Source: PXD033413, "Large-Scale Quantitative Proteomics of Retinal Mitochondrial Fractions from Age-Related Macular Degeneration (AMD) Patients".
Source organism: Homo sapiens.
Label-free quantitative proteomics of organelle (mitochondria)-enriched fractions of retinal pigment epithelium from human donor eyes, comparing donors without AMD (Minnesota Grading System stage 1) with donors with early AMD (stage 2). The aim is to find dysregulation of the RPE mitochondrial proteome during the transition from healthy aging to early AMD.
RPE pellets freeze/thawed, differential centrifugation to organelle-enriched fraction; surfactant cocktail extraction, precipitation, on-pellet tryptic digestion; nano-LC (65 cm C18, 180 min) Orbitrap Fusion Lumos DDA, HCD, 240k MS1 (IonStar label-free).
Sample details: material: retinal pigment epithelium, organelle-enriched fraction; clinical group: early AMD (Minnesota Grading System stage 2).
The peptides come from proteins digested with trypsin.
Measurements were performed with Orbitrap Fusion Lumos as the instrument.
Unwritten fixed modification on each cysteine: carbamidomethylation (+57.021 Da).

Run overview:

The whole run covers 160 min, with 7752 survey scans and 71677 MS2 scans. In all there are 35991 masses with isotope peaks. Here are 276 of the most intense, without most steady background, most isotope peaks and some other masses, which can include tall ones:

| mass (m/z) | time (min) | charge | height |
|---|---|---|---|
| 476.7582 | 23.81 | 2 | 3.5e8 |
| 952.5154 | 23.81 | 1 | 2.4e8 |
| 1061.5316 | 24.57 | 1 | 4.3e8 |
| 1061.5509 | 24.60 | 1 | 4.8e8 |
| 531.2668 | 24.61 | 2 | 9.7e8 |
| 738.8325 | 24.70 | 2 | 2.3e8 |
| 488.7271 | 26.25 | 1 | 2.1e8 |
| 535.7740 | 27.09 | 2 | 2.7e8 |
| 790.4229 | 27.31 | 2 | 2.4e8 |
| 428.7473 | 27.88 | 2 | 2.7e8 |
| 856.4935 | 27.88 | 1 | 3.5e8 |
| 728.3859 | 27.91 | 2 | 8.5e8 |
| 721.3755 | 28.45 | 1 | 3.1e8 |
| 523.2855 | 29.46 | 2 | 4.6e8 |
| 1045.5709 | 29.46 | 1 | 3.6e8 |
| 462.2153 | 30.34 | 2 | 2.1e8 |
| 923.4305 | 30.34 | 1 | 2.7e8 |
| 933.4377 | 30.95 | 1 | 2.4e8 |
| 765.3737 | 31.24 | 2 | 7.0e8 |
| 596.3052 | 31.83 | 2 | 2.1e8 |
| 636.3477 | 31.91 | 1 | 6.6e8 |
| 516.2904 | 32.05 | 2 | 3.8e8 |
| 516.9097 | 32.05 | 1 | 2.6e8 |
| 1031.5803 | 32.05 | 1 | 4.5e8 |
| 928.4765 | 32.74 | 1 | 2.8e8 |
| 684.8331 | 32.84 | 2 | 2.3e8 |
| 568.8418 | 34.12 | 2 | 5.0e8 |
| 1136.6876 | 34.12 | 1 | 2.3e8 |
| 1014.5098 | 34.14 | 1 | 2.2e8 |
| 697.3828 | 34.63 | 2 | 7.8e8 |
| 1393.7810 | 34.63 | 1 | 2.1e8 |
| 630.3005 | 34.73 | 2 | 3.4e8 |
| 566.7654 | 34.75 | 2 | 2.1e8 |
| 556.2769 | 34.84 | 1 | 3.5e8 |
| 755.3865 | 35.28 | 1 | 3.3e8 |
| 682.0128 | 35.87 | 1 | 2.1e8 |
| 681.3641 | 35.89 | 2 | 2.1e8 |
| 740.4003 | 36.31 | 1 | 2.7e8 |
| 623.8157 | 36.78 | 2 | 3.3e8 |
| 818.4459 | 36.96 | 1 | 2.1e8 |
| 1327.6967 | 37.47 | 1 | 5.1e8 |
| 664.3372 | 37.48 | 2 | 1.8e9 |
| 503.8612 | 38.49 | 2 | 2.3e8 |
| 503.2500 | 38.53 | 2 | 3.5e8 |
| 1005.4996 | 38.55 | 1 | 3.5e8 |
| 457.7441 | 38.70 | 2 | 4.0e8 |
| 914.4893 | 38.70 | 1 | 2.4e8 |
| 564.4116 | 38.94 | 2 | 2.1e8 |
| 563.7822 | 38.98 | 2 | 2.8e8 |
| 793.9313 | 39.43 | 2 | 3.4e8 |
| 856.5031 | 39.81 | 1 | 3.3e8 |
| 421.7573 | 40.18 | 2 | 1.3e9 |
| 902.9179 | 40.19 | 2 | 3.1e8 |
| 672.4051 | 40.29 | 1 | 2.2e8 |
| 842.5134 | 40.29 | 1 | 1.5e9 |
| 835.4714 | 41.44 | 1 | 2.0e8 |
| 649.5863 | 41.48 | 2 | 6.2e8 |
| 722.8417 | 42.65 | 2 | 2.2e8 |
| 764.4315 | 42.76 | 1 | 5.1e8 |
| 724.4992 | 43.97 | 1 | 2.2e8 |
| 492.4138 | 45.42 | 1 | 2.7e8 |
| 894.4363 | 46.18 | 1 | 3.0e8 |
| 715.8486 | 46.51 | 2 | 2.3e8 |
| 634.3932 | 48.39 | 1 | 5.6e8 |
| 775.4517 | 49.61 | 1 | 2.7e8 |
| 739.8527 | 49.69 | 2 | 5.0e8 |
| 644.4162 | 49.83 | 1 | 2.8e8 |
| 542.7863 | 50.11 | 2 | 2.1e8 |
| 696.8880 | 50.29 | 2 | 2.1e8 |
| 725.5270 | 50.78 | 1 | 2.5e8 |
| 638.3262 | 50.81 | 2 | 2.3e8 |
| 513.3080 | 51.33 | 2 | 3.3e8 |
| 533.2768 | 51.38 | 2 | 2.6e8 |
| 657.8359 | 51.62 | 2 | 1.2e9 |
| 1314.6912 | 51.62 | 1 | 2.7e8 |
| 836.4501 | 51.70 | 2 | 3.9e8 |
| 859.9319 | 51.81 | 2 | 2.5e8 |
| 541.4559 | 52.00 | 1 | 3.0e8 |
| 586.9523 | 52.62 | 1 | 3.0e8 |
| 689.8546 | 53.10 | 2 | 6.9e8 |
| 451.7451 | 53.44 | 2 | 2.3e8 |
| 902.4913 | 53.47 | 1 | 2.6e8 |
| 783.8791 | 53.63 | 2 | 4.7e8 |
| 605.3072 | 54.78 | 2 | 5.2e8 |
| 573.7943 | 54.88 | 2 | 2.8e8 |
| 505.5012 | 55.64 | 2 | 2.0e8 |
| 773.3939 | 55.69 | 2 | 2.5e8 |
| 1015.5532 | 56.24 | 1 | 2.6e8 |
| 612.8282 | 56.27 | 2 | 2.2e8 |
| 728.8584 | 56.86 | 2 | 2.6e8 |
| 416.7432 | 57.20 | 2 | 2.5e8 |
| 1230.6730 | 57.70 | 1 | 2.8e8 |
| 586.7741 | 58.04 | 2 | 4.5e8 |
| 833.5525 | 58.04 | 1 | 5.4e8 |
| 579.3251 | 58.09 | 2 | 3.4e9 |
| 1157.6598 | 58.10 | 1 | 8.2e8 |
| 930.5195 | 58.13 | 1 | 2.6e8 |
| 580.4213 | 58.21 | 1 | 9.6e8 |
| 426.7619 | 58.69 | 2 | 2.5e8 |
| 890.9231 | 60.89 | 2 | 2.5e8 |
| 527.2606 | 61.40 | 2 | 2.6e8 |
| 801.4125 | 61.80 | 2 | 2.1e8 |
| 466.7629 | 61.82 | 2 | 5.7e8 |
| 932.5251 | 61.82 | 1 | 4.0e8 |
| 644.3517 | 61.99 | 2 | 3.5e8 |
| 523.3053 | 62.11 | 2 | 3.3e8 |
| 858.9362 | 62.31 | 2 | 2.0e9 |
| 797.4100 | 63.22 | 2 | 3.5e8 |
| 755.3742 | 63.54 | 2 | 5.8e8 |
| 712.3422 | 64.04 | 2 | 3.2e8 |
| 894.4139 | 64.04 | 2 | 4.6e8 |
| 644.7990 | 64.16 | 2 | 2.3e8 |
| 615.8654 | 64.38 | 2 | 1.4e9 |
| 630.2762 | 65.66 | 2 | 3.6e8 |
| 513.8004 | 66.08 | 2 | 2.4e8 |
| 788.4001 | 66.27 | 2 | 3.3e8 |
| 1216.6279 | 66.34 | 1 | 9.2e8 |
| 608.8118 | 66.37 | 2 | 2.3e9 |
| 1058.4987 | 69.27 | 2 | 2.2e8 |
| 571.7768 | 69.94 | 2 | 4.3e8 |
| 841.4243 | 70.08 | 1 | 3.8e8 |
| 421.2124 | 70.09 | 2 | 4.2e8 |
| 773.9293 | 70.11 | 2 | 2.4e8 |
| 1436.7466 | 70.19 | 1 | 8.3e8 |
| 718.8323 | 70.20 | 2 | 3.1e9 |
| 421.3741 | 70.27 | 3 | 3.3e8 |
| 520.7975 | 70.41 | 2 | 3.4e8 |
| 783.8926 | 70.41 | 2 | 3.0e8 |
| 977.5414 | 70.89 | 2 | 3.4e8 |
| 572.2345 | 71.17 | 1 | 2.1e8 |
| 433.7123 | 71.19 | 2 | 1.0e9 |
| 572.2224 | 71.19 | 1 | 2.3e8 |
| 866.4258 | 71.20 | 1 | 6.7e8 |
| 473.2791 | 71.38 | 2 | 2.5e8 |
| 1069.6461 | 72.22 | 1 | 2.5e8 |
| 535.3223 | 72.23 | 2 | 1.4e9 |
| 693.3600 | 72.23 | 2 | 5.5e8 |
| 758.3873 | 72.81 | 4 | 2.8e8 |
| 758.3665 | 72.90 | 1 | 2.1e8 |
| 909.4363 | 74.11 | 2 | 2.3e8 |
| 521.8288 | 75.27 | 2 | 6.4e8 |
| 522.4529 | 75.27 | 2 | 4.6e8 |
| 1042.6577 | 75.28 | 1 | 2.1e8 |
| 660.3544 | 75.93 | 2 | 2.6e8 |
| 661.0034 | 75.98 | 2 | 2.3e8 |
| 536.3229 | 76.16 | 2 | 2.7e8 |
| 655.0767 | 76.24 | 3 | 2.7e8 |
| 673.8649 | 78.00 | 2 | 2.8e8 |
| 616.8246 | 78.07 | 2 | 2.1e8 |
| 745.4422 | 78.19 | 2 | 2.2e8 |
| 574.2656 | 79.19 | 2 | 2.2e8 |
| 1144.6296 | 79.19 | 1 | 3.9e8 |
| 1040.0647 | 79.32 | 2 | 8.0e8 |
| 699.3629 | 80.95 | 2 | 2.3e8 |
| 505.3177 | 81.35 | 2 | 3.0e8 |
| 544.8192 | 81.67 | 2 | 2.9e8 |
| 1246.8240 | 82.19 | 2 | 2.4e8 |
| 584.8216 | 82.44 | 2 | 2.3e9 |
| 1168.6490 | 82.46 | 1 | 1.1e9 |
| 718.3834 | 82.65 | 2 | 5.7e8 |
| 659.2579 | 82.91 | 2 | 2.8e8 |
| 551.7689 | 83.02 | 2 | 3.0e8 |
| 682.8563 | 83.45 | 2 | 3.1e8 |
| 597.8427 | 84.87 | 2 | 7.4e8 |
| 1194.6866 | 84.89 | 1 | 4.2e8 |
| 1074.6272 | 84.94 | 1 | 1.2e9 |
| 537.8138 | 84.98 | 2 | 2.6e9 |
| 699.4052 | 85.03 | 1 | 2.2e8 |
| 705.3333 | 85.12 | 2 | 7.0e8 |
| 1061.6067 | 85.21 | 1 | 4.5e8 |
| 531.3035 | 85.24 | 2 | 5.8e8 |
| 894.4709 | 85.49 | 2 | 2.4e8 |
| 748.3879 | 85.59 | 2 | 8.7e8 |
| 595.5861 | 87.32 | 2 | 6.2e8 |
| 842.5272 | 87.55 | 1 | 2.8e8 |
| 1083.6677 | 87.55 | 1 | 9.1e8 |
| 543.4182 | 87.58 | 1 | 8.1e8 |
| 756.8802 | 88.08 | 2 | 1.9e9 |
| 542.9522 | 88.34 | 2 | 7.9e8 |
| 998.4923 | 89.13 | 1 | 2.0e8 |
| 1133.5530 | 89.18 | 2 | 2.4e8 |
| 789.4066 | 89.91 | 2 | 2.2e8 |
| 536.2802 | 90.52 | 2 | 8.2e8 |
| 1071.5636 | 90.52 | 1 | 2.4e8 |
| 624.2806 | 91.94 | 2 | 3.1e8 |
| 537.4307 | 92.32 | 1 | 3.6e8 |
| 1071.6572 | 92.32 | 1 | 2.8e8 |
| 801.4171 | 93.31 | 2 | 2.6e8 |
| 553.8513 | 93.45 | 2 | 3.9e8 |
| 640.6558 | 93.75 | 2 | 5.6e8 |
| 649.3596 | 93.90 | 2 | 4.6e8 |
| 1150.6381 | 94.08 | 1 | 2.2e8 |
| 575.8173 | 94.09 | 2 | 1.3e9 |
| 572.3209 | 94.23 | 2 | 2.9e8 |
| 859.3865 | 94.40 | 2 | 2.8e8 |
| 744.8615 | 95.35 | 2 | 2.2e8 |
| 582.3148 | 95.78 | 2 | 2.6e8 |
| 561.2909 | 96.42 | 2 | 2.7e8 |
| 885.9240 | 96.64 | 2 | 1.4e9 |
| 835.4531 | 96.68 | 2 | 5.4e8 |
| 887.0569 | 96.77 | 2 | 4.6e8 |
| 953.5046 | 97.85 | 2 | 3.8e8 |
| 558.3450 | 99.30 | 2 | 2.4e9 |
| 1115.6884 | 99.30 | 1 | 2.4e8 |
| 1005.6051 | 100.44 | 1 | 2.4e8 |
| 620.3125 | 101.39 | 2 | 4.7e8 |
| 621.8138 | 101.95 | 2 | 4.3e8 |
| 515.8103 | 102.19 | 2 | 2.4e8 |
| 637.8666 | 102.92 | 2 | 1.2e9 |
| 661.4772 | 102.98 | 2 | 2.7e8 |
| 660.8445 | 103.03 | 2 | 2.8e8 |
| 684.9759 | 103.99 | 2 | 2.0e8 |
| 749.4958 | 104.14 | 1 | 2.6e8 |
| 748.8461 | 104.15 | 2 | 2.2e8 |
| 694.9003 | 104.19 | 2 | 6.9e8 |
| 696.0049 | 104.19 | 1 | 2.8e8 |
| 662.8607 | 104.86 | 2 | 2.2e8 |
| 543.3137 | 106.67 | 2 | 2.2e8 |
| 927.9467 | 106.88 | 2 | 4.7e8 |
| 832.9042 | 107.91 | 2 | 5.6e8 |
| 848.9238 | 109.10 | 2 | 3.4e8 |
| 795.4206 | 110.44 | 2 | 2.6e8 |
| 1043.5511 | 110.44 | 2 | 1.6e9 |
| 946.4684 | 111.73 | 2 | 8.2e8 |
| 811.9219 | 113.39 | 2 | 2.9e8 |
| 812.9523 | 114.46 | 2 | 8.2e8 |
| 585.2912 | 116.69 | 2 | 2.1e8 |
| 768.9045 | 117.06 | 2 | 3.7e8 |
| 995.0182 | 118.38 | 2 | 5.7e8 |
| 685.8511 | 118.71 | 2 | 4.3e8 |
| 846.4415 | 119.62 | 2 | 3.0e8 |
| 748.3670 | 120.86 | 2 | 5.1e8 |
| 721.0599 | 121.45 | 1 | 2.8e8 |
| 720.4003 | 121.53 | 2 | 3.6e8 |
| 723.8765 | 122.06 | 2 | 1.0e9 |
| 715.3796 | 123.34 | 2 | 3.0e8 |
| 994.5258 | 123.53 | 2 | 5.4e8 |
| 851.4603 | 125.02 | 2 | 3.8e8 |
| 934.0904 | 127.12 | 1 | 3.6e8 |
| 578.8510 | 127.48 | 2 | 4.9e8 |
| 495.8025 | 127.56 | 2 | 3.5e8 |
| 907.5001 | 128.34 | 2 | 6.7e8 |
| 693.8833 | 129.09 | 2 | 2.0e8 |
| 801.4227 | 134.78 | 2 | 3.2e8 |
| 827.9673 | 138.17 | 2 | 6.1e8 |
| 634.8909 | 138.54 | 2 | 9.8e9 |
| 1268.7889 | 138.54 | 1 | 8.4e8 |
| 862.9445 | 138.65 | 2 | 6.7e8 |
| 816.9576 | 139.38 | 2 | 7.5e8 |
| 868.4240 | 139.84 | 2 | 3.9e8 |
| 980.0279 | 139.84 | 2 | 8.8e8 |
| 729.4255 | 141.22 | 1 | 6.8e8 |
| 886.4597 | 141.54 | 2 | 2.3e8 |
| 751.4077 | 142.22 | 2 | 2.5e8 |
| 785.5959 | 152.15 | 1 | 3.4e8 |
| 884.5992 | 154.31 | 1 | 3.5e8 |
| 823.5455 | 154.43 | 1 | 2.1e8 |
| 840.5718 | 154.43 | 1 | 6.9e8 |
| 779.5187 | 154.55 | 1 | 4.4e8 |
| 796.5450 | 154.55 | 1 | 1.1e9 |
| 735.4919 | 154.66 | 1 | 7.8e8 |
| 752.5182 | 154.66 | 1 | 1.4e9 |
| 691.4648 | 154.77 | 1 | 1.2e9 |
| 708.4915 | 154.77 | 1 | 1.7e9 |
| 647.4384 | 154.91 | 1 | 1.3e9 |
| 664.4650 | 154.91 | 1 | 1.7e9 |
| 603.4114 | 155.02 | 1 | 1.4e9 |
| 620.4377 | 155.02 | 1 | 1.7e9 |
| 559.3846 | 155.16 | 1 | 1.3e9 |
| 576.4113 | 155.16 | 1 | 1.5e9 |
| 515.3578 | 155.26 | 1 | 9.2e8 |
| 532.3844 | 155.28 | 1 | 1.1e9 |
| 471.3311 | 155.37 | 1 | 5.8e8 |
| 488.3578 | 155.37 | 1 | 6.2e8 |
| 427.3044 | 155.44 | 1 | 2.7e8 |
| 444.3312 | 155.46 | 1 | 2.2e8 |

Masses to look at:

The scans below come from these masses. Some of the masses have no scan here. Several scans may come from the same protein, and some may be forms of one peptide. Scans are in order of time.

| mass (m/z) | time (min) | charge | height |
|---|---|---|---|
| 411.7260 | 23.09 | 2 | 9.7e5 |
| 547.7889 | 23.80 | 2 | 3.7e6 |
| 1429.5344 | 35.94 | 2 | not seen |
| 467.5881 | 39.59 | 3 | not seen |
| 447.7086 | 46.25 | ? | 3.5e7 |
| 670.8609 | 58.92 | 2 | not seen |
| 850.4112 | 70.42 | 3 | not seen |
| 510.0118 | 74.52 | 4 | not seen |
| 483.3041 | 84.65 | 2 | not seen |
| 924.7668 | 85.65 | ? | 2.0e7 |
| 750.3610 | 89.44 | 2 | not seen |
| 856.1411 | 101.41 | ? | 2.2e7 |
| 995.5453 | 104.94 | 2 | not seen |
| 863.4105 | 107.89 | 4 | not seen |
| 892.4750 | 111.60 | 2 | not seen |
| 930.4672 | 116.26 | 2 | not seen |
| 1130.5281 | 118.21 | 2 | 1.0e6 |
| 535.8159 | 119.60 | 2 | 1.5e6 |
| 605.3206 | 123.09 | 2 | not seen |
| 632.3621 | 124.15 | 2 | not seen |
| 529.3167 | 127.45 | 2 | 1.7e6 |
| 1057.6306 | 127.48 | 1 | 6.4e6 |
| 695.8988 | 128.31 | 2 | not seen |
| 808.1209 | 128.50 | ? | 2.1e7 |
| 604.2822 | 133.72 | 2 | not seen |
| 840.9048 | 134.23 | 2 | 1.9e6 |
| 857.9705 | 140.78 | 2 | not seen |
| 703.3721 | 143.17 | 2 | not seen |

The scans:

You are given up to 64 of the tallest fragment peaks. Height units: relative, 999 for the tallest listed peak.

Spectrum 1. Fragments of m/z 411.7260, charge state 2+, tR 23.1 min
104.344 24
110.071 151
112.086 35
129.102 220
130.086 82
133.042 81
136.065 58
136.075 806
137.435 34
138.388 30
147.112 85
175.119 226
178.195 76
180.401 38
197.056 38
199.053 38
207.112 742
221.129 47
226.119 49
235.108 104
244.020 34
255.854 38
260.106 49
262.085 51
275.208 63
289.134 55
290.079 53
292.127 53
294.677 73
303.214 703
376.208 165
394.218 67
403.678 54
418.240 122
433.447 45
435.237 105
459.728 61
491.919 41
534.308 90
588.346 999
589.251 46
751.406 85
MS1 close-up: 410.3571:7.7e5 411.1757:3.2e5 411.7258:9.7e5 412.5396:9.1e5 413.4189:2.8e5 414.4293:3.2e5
Matched peaks:
m/z 588.346: y5+
m/z 136.075: immonium Y
m/z 207.112: a2+
m/z 303.214: y2+
m/z 175.119: y1+
m/z 376.208: y6++
m/z 235.108: b2+
m/z 751.406: y6+
m/z 294.677: y5++
m/z 112.086: immonium R-NH3
Call: AYTPSKR
Certainty: more likely than not
Other possibilities: n/a

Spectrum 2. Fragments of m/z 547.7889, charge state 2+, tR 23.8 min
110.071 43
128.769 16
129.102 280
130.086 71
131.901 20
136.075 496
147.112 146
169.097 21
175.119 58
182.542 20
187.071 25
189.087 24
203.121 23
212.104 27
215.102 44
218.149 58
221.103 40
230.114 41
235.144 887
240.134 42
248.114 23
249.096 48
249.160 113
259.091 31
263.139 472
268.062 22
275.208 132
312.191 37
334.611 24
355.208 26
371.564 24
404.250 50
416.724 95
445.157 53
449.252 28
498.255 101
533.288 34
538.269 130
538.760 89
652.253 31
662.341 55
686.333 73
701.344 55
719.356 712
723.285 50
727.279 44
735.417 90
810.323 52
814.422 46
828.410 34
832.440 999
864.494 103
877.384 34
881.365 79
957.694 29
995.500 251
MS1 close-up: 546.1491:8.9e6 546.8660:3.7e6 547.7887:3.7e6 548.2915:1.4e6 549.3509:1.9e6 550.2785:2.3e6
Matched peaks:
m/z 832.440: y7+
m/z 235.144: a2+
m/z 719.356: y6+
m/z 136.075: immonium Y
m/z 263.139: b2+
m/z 129.102: y1-H2O+
m/z 995.500: y8+
m/z 147.112: y1+
m/z 275.208: y2+
m/z 498.255: y8++
m/z 416.724: y7++
m/z 130.086: y1-NH3+
m/z 701.344: y6-H2O+
m/z 662.341: y5+
m/z 445.157: int. GEEE
m/z 404.250: y3+
m/z 814.422: y7-H2O+
m/z 533.288: y4+
m/z 259.091: int. EE
m/z 187.071: int. GE
Call: VYIGEEEKK
Certainty: almost certain
Other possibilities: n/a

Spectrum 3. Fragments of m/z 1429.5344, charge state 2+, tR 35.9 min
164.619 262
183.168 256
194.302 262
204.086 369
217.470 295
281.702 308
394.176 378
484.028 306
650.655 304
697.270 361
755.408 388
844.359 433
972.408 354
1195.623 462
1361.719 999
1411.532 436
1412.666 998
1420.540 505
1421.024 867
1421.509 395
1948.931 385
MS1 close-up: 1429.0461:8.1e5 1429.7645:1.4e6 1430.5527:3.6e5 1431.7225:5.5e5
Matched peaks: no ion series assigned
Call: no reliable match

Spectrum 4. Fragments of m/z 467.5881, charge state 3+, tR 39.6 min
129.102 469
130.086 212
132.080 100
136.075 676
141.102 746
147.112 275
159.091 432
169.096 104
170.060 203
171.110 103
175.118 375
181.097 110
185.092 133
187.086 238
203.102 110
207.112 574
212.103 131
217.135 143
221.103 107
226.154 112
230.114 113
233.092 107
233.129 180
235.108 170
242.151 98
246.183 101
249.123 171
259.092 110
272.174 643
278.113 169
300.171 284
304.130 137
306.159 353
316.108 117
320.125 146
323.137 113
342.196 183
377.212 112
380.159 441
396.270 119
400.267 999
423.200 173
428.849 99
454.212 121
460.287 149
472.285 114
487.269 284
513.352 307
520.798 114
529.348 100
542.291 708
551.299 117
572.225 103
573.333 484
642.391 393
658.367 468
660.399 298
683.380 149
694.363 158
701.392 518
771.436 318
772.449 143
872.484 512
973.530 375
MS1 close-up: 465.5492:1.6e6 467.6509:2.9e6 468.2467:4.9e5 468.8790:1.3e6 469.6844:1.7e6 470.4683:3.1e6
Matched peaks:
m/z 400.267: y3+
m/z 542.291: y9-H2O++
m/z 272.174: a2+
m/z 872.484: y7+
m/z 159.091: immonium W
m/z 642.391: y5+
m/z 973.530: y8+
m/z 175.118: y1+
m/z 771.436: y6+
m/z 513.352: y4+
m/z 487.269: y8++
m/z 300.171: b2+
m/z 551.299: y9++
Call: LWQTTEEIPKR
Certainty: almost certain
Other possibilities: n/a

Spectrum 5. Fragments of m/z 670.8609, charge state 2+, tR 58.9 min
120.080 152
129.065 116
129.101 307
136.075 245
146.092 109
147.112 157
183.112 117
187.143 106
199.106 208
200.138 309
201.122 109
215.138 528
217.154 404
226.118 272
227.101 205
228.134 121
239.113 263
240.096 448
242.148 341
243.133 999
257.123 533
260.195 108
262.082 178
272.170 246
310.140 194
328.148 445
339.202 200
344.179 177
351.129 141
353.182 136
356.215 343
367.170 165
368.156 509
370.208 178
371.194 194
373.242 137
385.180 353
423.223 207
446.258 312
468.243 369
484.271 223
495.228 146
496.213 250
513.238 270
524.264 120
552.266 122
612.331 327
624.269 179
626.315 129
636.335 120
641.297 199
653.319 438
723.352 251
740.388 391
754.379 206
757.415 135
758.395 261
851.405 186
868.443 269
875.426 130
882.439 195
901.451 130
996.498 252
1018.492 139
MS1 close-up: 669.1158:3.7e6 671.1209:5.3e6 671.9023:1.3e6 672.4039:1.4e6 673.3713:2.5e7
Matched peaks:
m/z 243.133: b2+
m/z 215.138: a2+
m/z 217.154: y2+
m/z 740.388: b6+
m/z 385.180: int. QQQ
m/z 356.215: b3+
m/z 612.331: b5+
m/z 513.238: int. QQQQ
m/z 868.443: b7+
m/z 996.498: b8+
m/z 723.352: b6-NH3+
m/z 484.271: b4+
m/z 851.405: b7-NH3+
m/z 370.208: int. LQQ
Call: LELQQQQQQVV
Certainty: almost certain
Other possibilities: n/a

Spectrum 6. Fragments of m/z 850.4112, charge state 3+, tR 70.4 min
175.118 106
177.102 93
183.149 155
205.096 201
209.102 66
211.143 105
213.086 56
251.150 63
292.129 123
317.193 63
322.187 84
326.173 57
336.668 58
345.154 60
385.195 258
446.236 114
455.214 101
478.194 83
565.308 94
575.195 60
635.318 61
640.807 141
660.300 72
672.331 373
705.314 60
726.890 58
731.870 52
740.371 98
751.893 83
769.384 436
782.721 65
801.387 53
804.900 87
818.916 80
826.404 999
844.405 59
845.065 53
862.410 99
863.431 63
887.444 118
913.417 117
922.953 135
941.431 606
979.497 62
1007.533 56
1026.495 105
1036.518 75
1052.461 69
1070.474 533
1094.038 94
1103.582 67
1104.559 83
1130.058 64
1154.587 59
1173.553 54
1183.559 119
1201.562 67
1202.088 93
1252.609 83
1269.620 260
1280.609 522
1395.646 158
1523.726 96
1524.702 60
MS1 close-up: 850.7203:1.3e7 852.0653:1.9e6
Matched peaks:
m/z 826.404: y8+
m/z 941.431: y9+
m/z 1070.474: y10+
m/z 1280.609: y12+
m/z 769.384: y7+
m/z 672.331: y6+
m/z 1269.620: b12+
m/z 385.195: y7++
m/z 205.096: b2+
m/z 1395.646: y13+
m/z 183.149: int. PL-CO
m/z 640.807: y12++
m/z 922.953: y17++
m/z 292.129: b3+
m/z 1183.559: y11+
m/z 887.444: y16++
m/z 913.417: b9+
m/z 446.236: y4+
m/z 175.118: y1+
m/z 211.143: int. PL
m/z 1026.495: b10+
m/z 455.214: int. DPLE
m/z 862.410: b16++
m/z 740.371: b14++
m/z 1523.726: y14+
m/z 1094.038: y20++
m/z 177.102: a2+
m/z 804.900: b15++
m/z 322.187: int. IAH
m/z 478.194: b5+
m/z 1252.609: b12-NH3+
m/z 818.916: y15++
m/z 1036.518: y19++
m/z 1052.461: y10-H2O+
m/z 1201.562: y23++
m/z 209.102: int. AH
m/z 317.193: y3+
m/z 251.150: int. HL
m/z 979.497: y18++
m/z 635.318: b12++
m/z 345.154: b4-H2O+
m/z 705.314: b7+
m/z 844.405: precursor-H2O+++
m/z 1154.587: b11+
m/z 336.668: y6++
m/z 326.173: int. DPL
m/z 213.086: int. DP
m/z 801.387: y23+++
m/z 731.870: b14-NH3++
Call: FGSADNIAHLKDPLEDGPPEEAAR
Certainty: almost certain
Other possibilities: n/a

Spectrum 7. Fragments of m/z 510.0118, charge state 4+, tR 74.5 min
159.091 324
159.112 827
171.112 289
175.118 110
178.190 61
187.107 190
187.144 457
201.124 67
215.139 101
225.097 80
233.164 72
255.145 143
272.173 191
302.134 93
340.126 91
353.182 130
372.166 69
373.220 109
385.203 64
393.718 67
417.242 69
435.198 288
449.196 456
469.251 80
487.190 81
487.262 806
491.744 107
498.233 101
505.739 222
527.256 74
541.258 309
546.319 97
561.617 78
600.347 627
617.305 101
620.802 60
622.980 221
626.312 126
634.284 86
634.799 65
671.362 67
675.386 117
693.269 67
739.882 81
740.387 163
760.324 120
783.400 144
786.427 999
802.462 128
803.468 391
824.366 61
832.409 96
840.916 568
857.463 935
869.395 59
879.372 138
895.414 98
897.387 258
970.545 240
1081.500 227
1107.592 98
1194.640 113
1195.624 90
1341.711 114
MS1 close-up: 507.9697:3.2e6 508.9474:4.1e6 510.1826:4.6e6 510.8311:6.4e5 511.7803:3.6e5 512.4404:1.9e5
Matched peaks:
m/z 786.427: y6+
m/z 857.463: y7+
m/z 159.112: int. VS-CO
m/z 487.262: y4+
m/z 600.347: y5+
m/z 840.916: y14++
m/z 159.091: immonium W
m/z 541.258: b6-H2O+
m/z 171.112: b2+
m/z 970.545: y8+
m/z 622.980: y16+++
m/z 272.173: y2+
m/z 187.107: int. VS
m/z 783.400: y13++
m/z 255.145: y2-NH3+
m/z 626.312: b12++
m/z 1341.711: y11+
m/z 1194.640: y10+
m/z 175.118: y1+
m/z 373.220: y3+
m/z 617.305: b12-H2O++
m/z 1107.592: y9+
m/z 832.409: y14-NH3++
m/z 302.134: int. SVD
m/z 340.126: int. DSH
m/z 739.882: y12++
m/z 487.190: int. DSHF
m/z 225.097: int. SH
m/z 469.251: y4-H2O+
m/z 372.166: int. SHF
m/z 393.718: y6++
m/z 671.362: y11++
m/z 385.203: y6-NH3++
Call: AVSVDSHFSHLAWINTPR
Certainty: almost certain
Other possibilities: n/a

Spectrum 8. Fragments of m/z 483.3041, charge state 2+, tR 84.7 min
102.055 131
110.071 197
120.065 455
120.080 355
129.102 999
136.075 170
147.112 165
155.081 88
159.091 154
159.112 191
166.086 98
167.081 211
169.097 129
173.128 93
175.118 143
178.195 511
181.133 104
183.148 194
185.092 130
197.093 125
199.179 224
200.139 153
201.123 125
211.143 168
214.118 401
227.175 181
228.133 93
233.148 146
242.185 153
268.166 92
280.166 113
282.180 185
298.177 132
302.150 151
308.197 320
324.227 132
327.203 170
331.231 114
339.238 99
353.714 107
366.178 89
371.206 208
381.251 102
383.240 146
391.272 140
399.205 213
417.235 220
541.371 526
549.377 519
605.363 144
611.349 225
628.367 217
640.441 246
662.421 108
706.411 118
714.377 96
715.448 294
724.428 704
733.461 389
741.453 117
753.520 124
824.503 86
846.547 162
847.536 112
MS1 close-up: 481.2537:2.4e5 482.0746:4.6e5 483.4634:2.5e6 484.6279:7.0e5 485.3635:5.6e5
Matched peaks:
m/z 724.428: y7+
m/z 549.377: b5+
m/z 120.065: y1+
m/z 733.461: b7+
m/z 308.197: int. LPP
m/z 715.448: b7-H2O+
m/z 417.235: y4+
m/z 846.547: b8+
m/z 242.185: b2+
m/z 233.148: y2+
m/z 605.363: int. PPLPSL
m/z 298.177: int. LPS
m/z 102.055: y1-H2O+
m/z 706.411: y7-H2O+
m/z 280.166: int. LPS-H2O
m/z 339.238: b3+
Call: KLPPLPSLT
Certainty: almost certain
Other possibilities: n/a

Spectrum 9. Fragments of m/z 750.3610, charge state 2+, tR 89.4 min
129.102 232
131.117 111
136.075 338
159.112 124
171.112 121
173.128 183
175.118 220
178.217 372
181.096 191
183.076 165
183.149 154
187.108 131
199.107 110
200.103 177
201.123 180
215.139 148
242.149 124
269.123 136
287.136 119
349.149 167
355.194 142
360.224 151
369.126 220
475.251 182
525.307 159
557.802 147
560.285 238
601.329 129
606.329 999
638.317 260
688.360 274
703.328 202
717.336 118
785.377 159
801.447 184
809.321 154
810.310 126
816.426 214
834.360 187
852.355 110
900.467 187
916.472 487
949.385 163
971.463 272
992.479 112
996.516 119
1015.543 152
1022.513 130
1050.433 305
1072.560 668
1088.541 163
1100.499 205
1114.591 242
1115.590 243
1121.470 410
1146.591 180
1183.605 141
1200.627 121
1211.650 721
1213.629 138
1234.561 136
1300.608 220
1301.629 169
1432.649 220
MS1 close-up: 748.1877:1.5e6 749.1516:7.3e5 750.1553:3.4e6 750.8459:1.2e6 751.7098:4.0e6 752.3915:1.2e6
Matched peaks:
m/z 136.075: immonium Y
m/z 971.463: y7+
m/z 638.317: y5+
m/z 129.102: y1-H2O+
m/z 1300.608: y10+
m/z 1100.499: y8+
m/z 475.251: y4+
m/z 200.103: b2+
m/z 183.076: b2-NH3+
m/z 785.377: y6+
m/z 360.224: y3+
m/z 269.123: b3-H2O+
m/z 287.136: b3+
Call: AQSLEWFYN[+0.9840]NVK
Certainty: almost certain
Other possibilities: n/a

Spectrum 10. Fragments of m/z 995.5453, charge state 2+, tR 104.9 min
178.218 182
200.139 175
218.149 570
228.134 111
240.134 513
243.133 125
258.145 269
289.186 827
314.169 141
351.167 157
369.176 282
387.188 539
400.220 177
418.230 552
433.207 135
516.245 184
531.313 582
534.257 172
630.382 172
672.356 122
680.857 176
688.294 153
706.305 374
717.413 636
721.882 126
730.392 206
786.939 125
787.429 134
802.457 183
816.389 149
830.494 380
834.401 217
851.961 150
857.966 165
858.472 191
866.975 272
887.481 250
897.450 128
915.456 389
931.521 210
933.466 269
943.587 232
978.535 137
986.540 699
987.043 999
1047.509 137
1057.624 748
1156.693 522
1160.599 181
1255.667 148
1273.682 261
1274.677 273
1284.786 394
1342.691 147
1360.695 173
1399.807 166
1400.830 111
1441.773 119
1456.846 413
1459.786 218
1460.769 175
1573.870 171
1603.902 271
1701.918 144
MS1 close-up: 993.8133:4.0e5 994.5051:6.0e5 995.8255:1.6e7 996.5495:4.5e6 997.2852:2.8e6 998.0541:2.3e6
Matched peaks:
m/z 987.043: precursor-NH3++
m/z 289.186: y3+
m/z 1057.624: y10+
m/z 986.540: precursor-H2O++
m/z 717.413: y7+
m/z 531.313: y5+
m/z 218.149: y2+
m/z 418.230: y4+
m/z 387.188: b3+
m/z 1156.693: y11+
m/z 240.134: b2-H2O+
m/z 1456.846: y14+
m/z 1284.786: y12+
m/z 915.456: b8-H2O+
m/z 830.494: y8+
m/z 706.305: b6+
m/z 369.176: b3-H2O+
m/z 1274.677: b11+ isotope
m/z 866.975: y16++
m/z 1603.902: y15+
m/z 933.466: b8+
m/z 258.145: b2+
m/z 1273.682: b11+
m/z 943.587: y9+
m/z 1459.786: b13+
m/z 834.401: b7+
m/z 730.392: b13++
m/z 858.472: y16-NH3++
m/z 516.245: b4-H2O+
m/z 802.457: y15++
m/z 1160.599: b10+
m/z 400.220: y4-H2O+
m/z 680.857: b12++
m/z 200.139: y2-H2O+
m/z 1360.695: b12+
m/z 534.257: b4+
m/z 630.382: y6+
m/z 1399.807: y13+
m/z 857.966: y16-H2O++
m/z 688.294: b6-H2O+
m/z 816.389: b7-H2O+
m/z 1255.667: b11-H2O+
m/z 1342.691: b12-H2O+
m/z 1701.918: b15+
m/z 314.169: int. LEA
m/z 1047.509: b9+
m/z 721.882: b13-NH3++
m/z 243.133: int. LE
m/z 786.939: b14++
m/z 1441.773: b13-H2O+
m/z 228.134: int. NL
Call: EKEFGDKVNLLSVLEAAK
Certainty: almost certain
Other possibilities: n/a

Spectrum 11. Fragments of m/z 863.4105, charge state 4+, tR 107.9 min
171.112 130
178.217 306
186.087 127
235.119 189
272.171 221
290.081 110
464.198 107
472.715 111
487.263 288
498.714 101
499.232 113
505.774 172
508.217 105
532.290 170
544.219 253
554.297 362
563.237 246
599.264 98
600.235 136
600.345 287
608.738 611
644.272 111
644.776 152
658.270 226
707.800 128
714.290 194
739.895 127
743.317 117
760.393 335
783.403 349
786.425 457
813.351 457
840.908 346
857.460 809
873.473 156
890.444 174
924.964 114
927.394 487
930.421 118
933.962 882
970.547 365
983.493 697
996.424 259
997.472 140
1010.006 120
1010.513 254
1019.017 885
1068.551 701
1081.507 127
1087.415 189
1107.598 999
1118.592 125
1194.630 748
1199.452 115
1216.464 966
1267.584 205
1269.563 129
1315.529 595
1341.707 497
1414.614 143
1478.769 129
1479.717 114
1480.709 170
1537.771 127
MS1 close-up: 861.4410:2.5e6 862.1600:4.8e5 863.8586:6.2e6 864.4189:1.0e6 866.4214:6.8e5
Compared with scan 7, the neutral mass is about 1413.59 Da heavier. Shared peaks include scan 7's y7+, y8+, y9+, y10+, y11+, y12++, y13++ and y14++.
Matched peaks:
m/z 1107.598: y9+
m/z 1216.464: b10+
m/z 1019.017: y18++
m/z 933.962: y16++
m/z 857.460: y7+
m/z 1194.630: y10+
m/z 1068.551: y19++
m/z 983.493: y17++
m/z 608.738: b10++
m/z 1315.529: b11+
m/z 1341.707: y11+
m/z 927.394: b8+
m/z 813.351: b7+
m/z 786.425: y6+
m/z 970.547: y8+
m/z 554.297: y9++
m/z 783.403: y13++
m/z 840.908: y14++
m/z 487.263: y4+
m/z 600.345: y5+
m/z 1010.513: y18-NH3++
m/z 544.219: b9++
m/z 658.270: b11++
m/z 272.171: y2+
m/z 714.290: b6+
m/z 1087.415: b9+
m/z 890.444: y15++
m/z 1414.614: b12+
m/z 600.235: b10-NH3++
m/z 171.112: int. VA
m/z 1478.769: y12+
m/z 707.800: b12++
m/z 186.087: b2+
m/z 739.895: y12++
m/z 1010.006: y18-H2O++
m/z 743.317: b13++
m/z 1199.452: b10-NH3+
m/z 924.964: y16-H2O++
m/z 499.232: int. FHDV
m/z 290.081: int. CE
m/z 464.198: b8++
m/z 599.264: b5+
Call: ANEFHDVNCEVVAVSVDSHFSHLAWINTPR
Certainty: almost certain
Other possibilities: n/a

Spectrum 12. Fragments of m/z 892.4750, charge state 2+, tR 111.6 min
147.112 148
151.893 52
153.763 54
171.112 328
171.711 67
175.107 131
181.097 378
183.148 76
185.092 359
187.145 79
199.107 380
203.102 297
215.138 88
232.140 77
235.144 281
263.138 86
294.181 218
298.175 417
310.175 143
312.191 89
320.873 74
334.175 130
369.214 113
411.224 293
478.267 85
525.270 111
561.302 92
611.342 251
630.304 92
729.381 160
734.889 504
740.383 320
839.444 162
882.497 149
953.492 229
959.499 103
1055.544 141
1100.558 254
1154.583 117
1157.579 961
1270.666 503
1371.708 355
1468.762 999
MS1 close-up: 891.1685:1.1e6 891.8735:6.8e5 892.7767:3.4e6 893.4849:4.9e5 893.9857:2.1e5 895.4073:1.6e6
Matched peaks:
m/z 1468.762: y13+
m/z 1157.579: y10+
m/z 734.889: y13++
m/z 1270.666: y11+
m/z 298.175: b3-H2O+
m/z 199.107: int. PT
m/z 181.097: int. PT-H2O
m/z 185.092: b2-H2O+
m/z 1371.708: y12+
m/z 171.112: int. IG
m/z 740.383: y6+
m/z 203.102: b2+
m/z 411.224: y3+
m/z 1100.558: y9+
m/z 611.342: y5+
m/z 953.492: y8+
m/z 294.181: int. TIP-H2O
m/z 839.444: y7+
m/z 147.112: y1+
m/z 310.175: y2+
m/z 175.107: a2+
m/z 369.214: int. PTIG
m/z 312.191: int. TIP
m/z 215.138: int. TI
m/z 187.145: int. TI-CO
Call: TTIPTIGFNVETVTYK
Certainty: almost certain
Other possibilities: n/a

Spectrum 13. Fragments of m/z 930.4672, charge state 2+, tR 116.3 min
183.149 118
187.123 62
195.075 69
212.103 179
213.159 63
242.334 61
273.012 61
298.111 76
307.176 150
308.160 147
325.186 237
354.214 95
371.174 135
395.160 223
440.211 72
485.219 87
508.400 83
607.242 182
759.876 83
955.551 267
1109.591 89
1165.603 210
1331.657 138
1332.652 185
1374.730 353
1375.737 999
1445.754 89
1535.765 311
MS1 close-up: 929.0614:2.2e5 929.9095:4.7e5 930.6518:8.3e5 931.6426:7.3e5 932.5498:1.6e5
Matched peaks:
m/z 1375.737: y12+
m/z 1535.765: y13+
m/z 325.186: b3+
m/z 1165.603: y10+
m/z 212.103: b2+
m/z 307.176: b3-H2O+
m/z 308.160: b3-NH3+
m/z 371.174: int. PLC
m/z 485.219: b4+
m/z 759.876: y13-NH3++
m/z 195.075: b2-NH3+
Call: NPLCPLGQTVQ[+0.9840]SELFR
Certainty: about even
Other possibilities: NPLCPLGQ[+0.9840]TVQSELFR, about even

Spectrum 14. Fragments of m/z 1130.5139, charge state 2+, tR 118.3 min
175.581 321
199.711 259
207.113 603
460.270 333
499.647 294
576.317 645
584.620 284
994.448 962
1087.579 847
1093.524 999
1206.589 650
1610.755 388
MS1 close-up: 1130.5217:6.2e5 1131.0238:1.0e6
Matched peaks:
m/z 1093.524: y10+
m/z 994.448: y9+
m/z 1206.589: y11+
m/z 207.113: a2+
m/z 460.270: y4+
Call: SFSTLDCGWIVSDCTAEALK
Certainty: about even
Other possibilities: n/a

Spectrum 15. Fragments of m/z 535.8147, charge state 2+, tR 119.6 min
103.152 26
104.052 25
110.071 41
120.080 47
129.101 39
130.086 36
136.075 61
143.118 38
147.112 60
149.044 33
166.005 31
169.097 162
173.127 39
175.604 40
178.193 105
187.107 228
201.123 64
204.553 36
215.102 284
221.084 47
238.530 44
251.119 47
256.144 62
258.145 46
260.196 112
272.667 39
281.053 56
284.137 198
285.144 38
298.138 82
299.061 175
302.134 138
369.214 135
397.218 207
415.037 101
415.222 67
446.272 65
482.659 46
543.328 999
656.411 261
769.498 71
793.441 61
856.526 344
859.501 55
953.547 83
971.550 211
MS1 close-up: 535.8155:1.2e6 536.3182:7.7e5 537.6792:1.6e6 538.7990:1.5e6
Matched peaks:
m/z 543.328: y4+
m/z 856.526: y7+
m/z 215.102: b2+
m/z 656.411: y5+
m/z 187.107: a2+
m/z 971.550: y8+
m/z 284.137: int. PW
m/z 302.134: b3+
m/z 260.196: y2+
m/z 953.547: y8-H2O+
m/z 769.498: y6+
m/z 446.272: y3+
m/z 201.123: int. SL
m/z 256.144: int. PW-CO
m/z 147.112: y1+
m/z 173.127: int. SL-CO
m/z 129.101: y1-H2O+
m/z 130.086: y1-NH3+
Call: VDSLIPWIK
Certainty: almost certain
Other possibilities: n/a

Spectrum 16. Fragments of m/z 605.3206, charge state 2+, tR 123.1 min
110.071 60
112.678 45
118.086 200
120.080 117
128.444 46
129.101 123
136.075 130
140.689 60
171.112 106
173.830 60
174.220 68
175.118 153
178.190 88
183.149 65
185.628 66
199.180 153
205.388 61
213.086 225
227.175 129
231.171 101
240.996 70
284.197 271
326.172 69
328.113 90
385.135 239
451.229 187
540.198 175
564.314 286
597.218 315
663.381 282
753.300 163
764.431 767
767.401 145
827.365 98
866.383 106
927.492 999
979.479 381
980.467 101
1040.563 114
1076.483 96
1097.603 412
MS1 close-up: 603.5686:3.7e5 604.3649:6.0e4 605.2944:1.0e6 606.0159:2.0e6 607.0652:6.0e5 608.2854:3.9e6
Matched peaks:
m/z 979.479: b10+
m/z 284.197: b3+
m/z 118.086: y1+
m/z 199.180: a2+
m/z 767.401: b8+
m/z 227.175: b2+
m/z 231.171: y2+
m/z 827.365: y8+
Call: ILGVGPDDPDLV
Certainty: almost certain
Other possibilities: n/a

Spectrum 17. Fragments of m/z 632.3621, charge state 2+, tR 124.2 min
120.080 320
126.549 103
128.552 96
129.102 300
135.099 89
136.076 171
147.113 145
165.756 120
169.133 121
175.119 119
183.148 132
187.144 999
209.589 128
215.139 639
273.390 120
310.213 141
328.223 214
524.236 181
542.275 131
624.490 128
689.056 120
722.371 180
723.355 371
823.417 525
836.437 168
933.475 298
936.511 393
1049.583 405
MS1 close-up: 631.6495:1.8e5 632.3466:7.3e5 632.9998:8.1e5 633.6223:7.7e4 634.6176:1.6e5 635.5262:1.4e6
Matched peaks:
m/z 187.144: a2+
m/z 215.139: b2+
m/z 823.417: y7+
m/z 1049.583: y9+
m/z 936.511: y8+
m/z 120.080: immonium F
m/z 129.102: y1-H2O+
m/z 328.223: b3+
m/z 524.236: y4+
m/z 722.371: y6+
m/z 147.113: y1+
m/z 310.213: b3-H2O+
Call: TLLLTVVDFDK
Certainty: almost certain
Other possibilities: n/a

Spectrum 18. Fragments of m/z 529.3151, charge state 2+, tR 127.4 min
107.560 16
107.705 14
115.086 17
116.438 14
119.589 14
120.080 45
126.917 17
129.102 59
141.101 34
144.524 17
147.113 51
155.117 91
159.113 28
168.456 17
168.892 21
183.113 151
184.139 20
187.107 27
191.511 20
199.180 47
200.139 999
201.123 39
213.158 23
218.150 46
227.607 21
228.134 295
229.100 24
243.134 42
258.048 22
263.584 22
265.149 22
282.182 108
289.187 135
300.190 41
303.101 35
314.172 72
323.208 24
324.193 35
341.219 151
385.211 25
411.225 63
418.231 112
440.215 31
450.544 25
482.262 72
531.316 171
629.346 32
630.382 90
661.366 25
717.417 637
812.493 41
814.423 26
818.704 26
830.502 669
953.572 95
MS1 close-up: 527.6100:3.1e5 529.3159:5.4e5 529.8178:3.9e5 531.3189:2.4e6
Against scan 10, this peptide measures about 932.46 Da lighter. The peaks in common include that scan's y2+, y3+, y4+, y5+, y6+, y7+ and y8+. Shifted by that mass: that scan's b10+ to 228.134 (b2+ here), b11+ to 341.219 (b3+ here).
Matched peaks:
m/z 200.139: a2+
m/z 830.502: y8+
m/z 717.417: y7+
m/z 228.134: b2+
m/z 531.316: y5+
m/z 341.219: b3+
m/z 289.187: y3+
m/z 418.231: y4+
m/z 282.182: int. LSV-H2O
m/z 630.382: y6+
m/z 314.172: int. LEA
m/z 411.225: b4-NH3+
m/z 129.102: y1-H2O+
m/z 147.113: y1+
m/z 218.150: y2+
m/z 243.134: int. LE
m/z 300.190: int. LSV
m/z 812.493: y8-H2O+
m/z 201.123: y2-NH3+
m/z 324.193: b3-NH3+
m/z 159.113: int. SV-CO
m/z 187.107: int. SV
m/z 385.211: int. LEAA
m/z 323.208: b3-H2O+
m/z 213.158: int. VL
Call: NLLSVLEAAK
Certainty: almost certain
Other possibilities: n/a

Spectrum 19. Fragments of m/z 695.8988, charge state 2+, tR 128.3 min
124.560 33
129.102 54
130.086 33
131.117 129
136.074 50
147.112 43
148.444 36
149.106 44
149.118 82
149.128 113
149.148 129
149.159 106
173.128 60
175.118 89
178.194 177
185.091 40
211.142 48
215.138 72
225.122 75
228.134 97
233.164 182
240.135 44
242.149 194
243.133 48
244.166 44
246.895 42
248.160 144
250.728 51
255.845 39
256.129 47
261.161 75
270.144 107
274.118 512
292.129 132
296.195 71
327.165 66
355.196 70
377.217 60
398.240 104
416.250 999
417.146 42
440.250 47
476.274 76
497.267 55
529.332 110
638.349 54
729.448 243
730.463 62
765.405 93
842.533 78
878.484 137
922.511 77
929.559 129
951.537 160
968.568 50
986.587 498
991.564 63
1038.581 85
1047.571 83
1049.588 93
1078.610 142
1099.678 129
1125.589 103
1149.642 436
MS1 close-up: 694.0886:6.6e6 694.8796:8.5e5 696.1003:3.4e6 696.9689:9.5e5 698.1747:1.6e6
Matched peaks:
m/z 416.250: y4+
m/z 274.118: b3-H2O+
m/z 986.587: y10+
m/z 729.448: y7+
m/z 233.164: int. FL-CO
m/z 248.160: y2+
m/z 292.129: b3+
m/z 929.559: y9+
m/z 1099.678: y11+
m/z 529.332: y5+
m/z 270.144: int. PAT
m/z 398.240: y4-H2O+
m/z 842.533: y8+
m/z 261.161: int. FL
m/z 129.102: y1-H2O+
m/z 968.568: y10-H2O+
m/z 211.142: int. LP
m/z 147.112: y1+
m/z 130.086: y1-NH3+
Call: GSFLGSLSLLPATK
Certainty: almost certain
Other possibilities: n/a

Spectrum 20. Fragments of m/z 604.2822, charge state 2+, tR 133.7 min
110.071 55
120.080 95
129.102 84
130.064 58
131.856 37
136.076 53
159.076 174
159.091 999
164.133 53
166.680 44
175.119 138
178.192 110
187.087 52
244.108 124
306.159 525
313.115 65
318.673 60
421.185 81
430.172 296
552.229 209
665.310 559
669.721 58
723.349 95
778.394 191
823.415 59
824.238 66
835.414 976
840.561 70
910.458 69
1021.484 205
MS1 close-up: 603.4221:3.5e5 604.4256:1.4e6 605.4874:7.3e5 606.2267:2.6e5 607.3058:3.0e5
Matched peaks:
m/z 159.091: immonium W
m/z 835.414: y7+
m/z 665.310: y5+
m/z 306.159: y2+
m/z 430.172: b4+
m/z 552.229: y4+
m/z 778.394: y6+
m/z 159.076: a2+
m/z 175.119: y1+
m/z 244.108: int. WG
m/z 421.185: y3+
Call: DAWGILMDMR
Certainty: almost certain
Other possibilities: n/a

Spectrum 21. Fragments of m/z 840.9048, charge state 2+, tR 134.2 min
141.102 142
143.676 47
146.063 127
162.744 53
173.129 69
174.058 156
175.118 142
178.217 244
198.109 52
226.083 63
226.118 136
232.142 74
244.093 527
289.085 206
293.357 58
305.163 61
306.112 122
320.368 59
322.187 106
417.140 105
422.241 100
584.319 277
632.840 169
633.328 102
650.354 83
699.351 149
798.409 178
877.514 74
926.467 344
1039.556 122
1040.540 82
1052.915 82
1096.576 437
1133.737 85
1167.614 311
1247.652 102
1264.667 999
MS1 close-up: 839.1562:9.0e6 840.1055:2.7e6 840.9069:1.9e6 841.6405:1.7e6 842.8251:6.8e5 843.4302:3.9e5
Matched peaks:
m/z 1264.667: y11+
m/z 244.093: int. DQ
m/z 1096.576: y9+
m/z 926.467: y7+
m/z 1167.614: y10+
m/z 584.319: y4+
m/z 289.085: b2+
m/z 798.409: y6+
m/z 632.840: y11++
m/z 174.058: b1+
m/z 699.351: y5+
m/z 175.118: y1+
m/z 226.118: int. QP
m/z 146.063: a1+
m/z 1039.556: y8+
m/z 322.187: y2+
m/z 417.140: b3+
m/z 1247.652: y11-NH3+
m/z 305.163: y2-NH3+
Call: [+42.0106]-MDQPAGLQVDYVFR
Certainty: almost certain
Other possibilities: n/a

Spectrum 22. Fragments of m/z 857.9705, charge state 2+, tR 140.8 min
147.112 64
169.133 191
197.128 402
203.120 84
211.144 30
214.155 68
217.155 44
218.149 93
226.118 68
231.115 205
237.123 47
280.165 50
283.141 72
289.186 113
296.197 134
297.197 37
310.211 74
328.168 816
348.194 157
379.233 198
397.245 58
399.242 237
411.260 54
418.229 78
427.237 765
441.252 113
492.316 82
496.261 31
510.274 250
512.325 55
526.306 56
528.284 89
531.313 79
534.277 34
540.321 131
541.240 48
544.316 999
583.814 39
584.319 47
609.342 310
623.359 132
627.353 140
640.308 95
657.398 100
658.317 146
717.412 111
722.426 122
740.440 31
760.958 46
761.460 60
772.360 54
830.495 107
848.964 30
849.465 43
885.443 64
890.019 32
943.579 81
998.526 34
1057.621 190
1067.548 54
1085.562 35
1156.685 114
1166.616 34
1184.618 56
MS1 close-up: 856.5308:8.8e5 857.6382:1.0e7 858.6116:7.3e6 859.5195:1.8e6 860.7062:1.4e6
Compared with scan 10, the neutral mass is about 275.15 Da lighter. Shared peaks include that scan's y3+, y4+, y5+, y7+, y8+, y9+, y10+ and y11+. Shifted by that mass: scan 10's b8+ to 658.317 (b6+ here), b9+ to 772.360 (b7+ here), b10+ to 885.443 (b8+ here), b11+ to 998.526 (b9+ here), b12+ to 1085.562 (b10+ here).
Matched peaks:
m/z 231.115: a2+
m/z 1057.621: y10+
m/z 658.317: b6+
m/z 1156.685: y11+
m/z 289.186: y3+
m/z 717.412: y7+
m/z 830.495: y8+
m/z 640.308: b6-H2O+
m/z 218.149: y2+
m/z 943.579: y9+
m/z 531.313: y5+
m/z 418.229: y4+
m/z 885.443: b8+
m/z 147.112: y1+
m/z 1184.618: b11+
m/z 772.360: b7+
m/z 1067.548: b10-H2O+
m/z 541.240: b5-H2O+
m/z 584.319: b11-H2O++ isotope
m/z 849.465: precursor-H2O++ isotope
m/z 583.814: b11-H2O++
m/z 1085.562: b10+
m/z 534.277: b10-H2O++
m/z 998.526: b9+
m/z 1166.616: b11-H2O+
m/z 848.964: precursor-H2O++
Call: [-18.0106]-EFGDKVNLLSVLEAAK
Certainty: more likely than not
Other possibilities: n/a

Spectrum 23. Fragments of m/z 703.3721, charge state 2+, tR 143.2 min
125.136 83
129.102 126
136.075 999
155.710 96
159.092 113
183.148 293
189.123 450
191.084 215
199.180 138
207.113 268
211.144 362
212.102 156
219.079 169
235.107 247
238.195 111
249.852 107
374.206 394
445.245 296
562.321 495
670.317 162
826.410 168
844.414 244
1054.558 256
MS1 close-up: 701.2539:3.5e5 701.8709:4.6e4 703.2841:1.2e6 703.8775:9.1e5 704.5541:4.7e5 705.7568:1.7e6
Matched peaks:
m/z 136.075: immonium Y
m/z 562.321: y5+
m/z 189.123: y2+
m/z 374.206: int. PLY
m/z 211.144: int. PL
m/z 445.245: int. PLYA
m/z 183.148: int. PL-CO
m/z 207.113: int. YA-CO
m/z 1054.558: b10+
m/z 235.107: int. YA
m/z 844.414: b8+
m/z 191.084: a2+
m/z 219.079: b2+
m/z 826.410: b8-H2O+
m/z 670.317: b6-H2O+
Call: SMLDQLGVPLYAV
Certainty: highly likely
Other possibilities: n/a

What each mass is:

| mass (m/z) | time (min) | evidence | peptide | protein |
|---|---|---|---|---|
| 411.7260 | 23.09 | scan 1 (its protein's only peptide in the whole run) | AYTPSKR (uncertain) | PHIP, if the peptide is right (rests on one peptide) |
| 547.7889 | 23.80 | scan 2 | VYIGEEEKK | PIP4K2C |
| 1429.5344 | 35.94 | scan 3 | unassigned | - |
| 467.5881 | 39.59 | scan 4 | LWQTTEEIPKR | MRPL37 |
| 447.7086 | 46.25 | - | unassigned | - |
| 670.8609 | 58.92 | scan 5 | LELQQQQQQVV | TMCC2 |
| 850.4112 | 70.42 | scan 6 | FGSADNIAHLKDPLEDGPPEEAAR | TMCC2 |
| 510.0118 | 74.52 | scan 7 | AVSVDSHFSHLAWINTPR | PRDX3 |
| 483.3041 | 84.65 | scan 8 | KLPPLPSLT | LAMTOR1 |
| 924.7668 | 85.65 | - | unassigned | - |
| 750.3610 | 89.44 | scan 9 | AQSLEWFYN[+0.9840]NVK | MYRIP |
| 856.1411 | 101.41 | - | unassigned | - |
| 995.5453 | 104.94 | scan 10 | EKEFGDKVNLLSVLEAAK | PRXL2A |
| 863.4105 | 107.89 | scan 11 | ANEFHDVNCEVVAVSVDSHFSHLAWINTPR | PRDX3 |
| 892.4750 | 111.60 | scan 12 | TTIPTIGFNVETVTYK | ARL1 |
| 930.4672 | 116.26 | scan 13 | NPLCPLGQTVQ[+0.9840]SELFR (only a guess) | TRAPPC1, if the peptide is right |
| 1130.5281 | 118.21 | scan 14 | SFSTLDCGWIVSDCTAEALK (uncertain) | LSS, if the peptide is right |
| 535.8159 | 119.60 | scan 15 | VDSLIPWIK | MACF1 |
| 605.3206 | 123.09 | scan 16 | ILGVGPDDPDLV | LSS |
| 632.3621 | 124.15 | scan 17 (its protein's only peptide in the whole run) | TLLLTVVDFDK | SYT17 (rests on one peptide) |
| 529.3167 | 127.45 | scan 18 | NLLSVLEAAK | PRXL2A |
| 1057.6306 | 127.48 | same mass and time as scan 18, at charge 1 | NLLSVLEAAK | PRXL2A |
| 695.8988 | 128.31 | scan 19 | GSFLGSLSLLPATK | ACAT1 |
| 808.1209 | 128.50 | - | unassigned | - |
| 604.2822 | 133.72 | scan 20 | DAWGILMDMR | KCNJ13 |
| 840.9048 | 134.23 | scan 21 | [+42.0106]-MDQPAGLQVDYVFR | CCDC61 |
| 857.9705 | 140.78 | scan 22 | [-18.0106]-EFGDKVNLLSVLEAAK (uncertain) | PRXL2A, if the peptide is right |
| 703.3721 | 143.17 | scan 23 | SMLDQLGVPLYAV | PRXL2A |

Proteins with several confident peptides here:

- Scans 5 and 6: 2 peptides of Transmembrane and coiled-coil domains protein 2 (TMCC2, O75069). These scans cover residues 436-459 and 619-629 of its 709 residues.
- Scans 7 and 11: 2 peptides of Thioredoxin-dependent peroxide reductase, mitochondrial (PRDX3, P30048). These scans cover residues 119-148 of its 256 residues.
- Scans 10, 18 and 23: 3 peptides of Peroxiredoxin-like 2A (PRXL2A, Q9BRX8). These scans cover residues 100-112 and 200-217 of its 229 residues. Scan 22 may belong here too.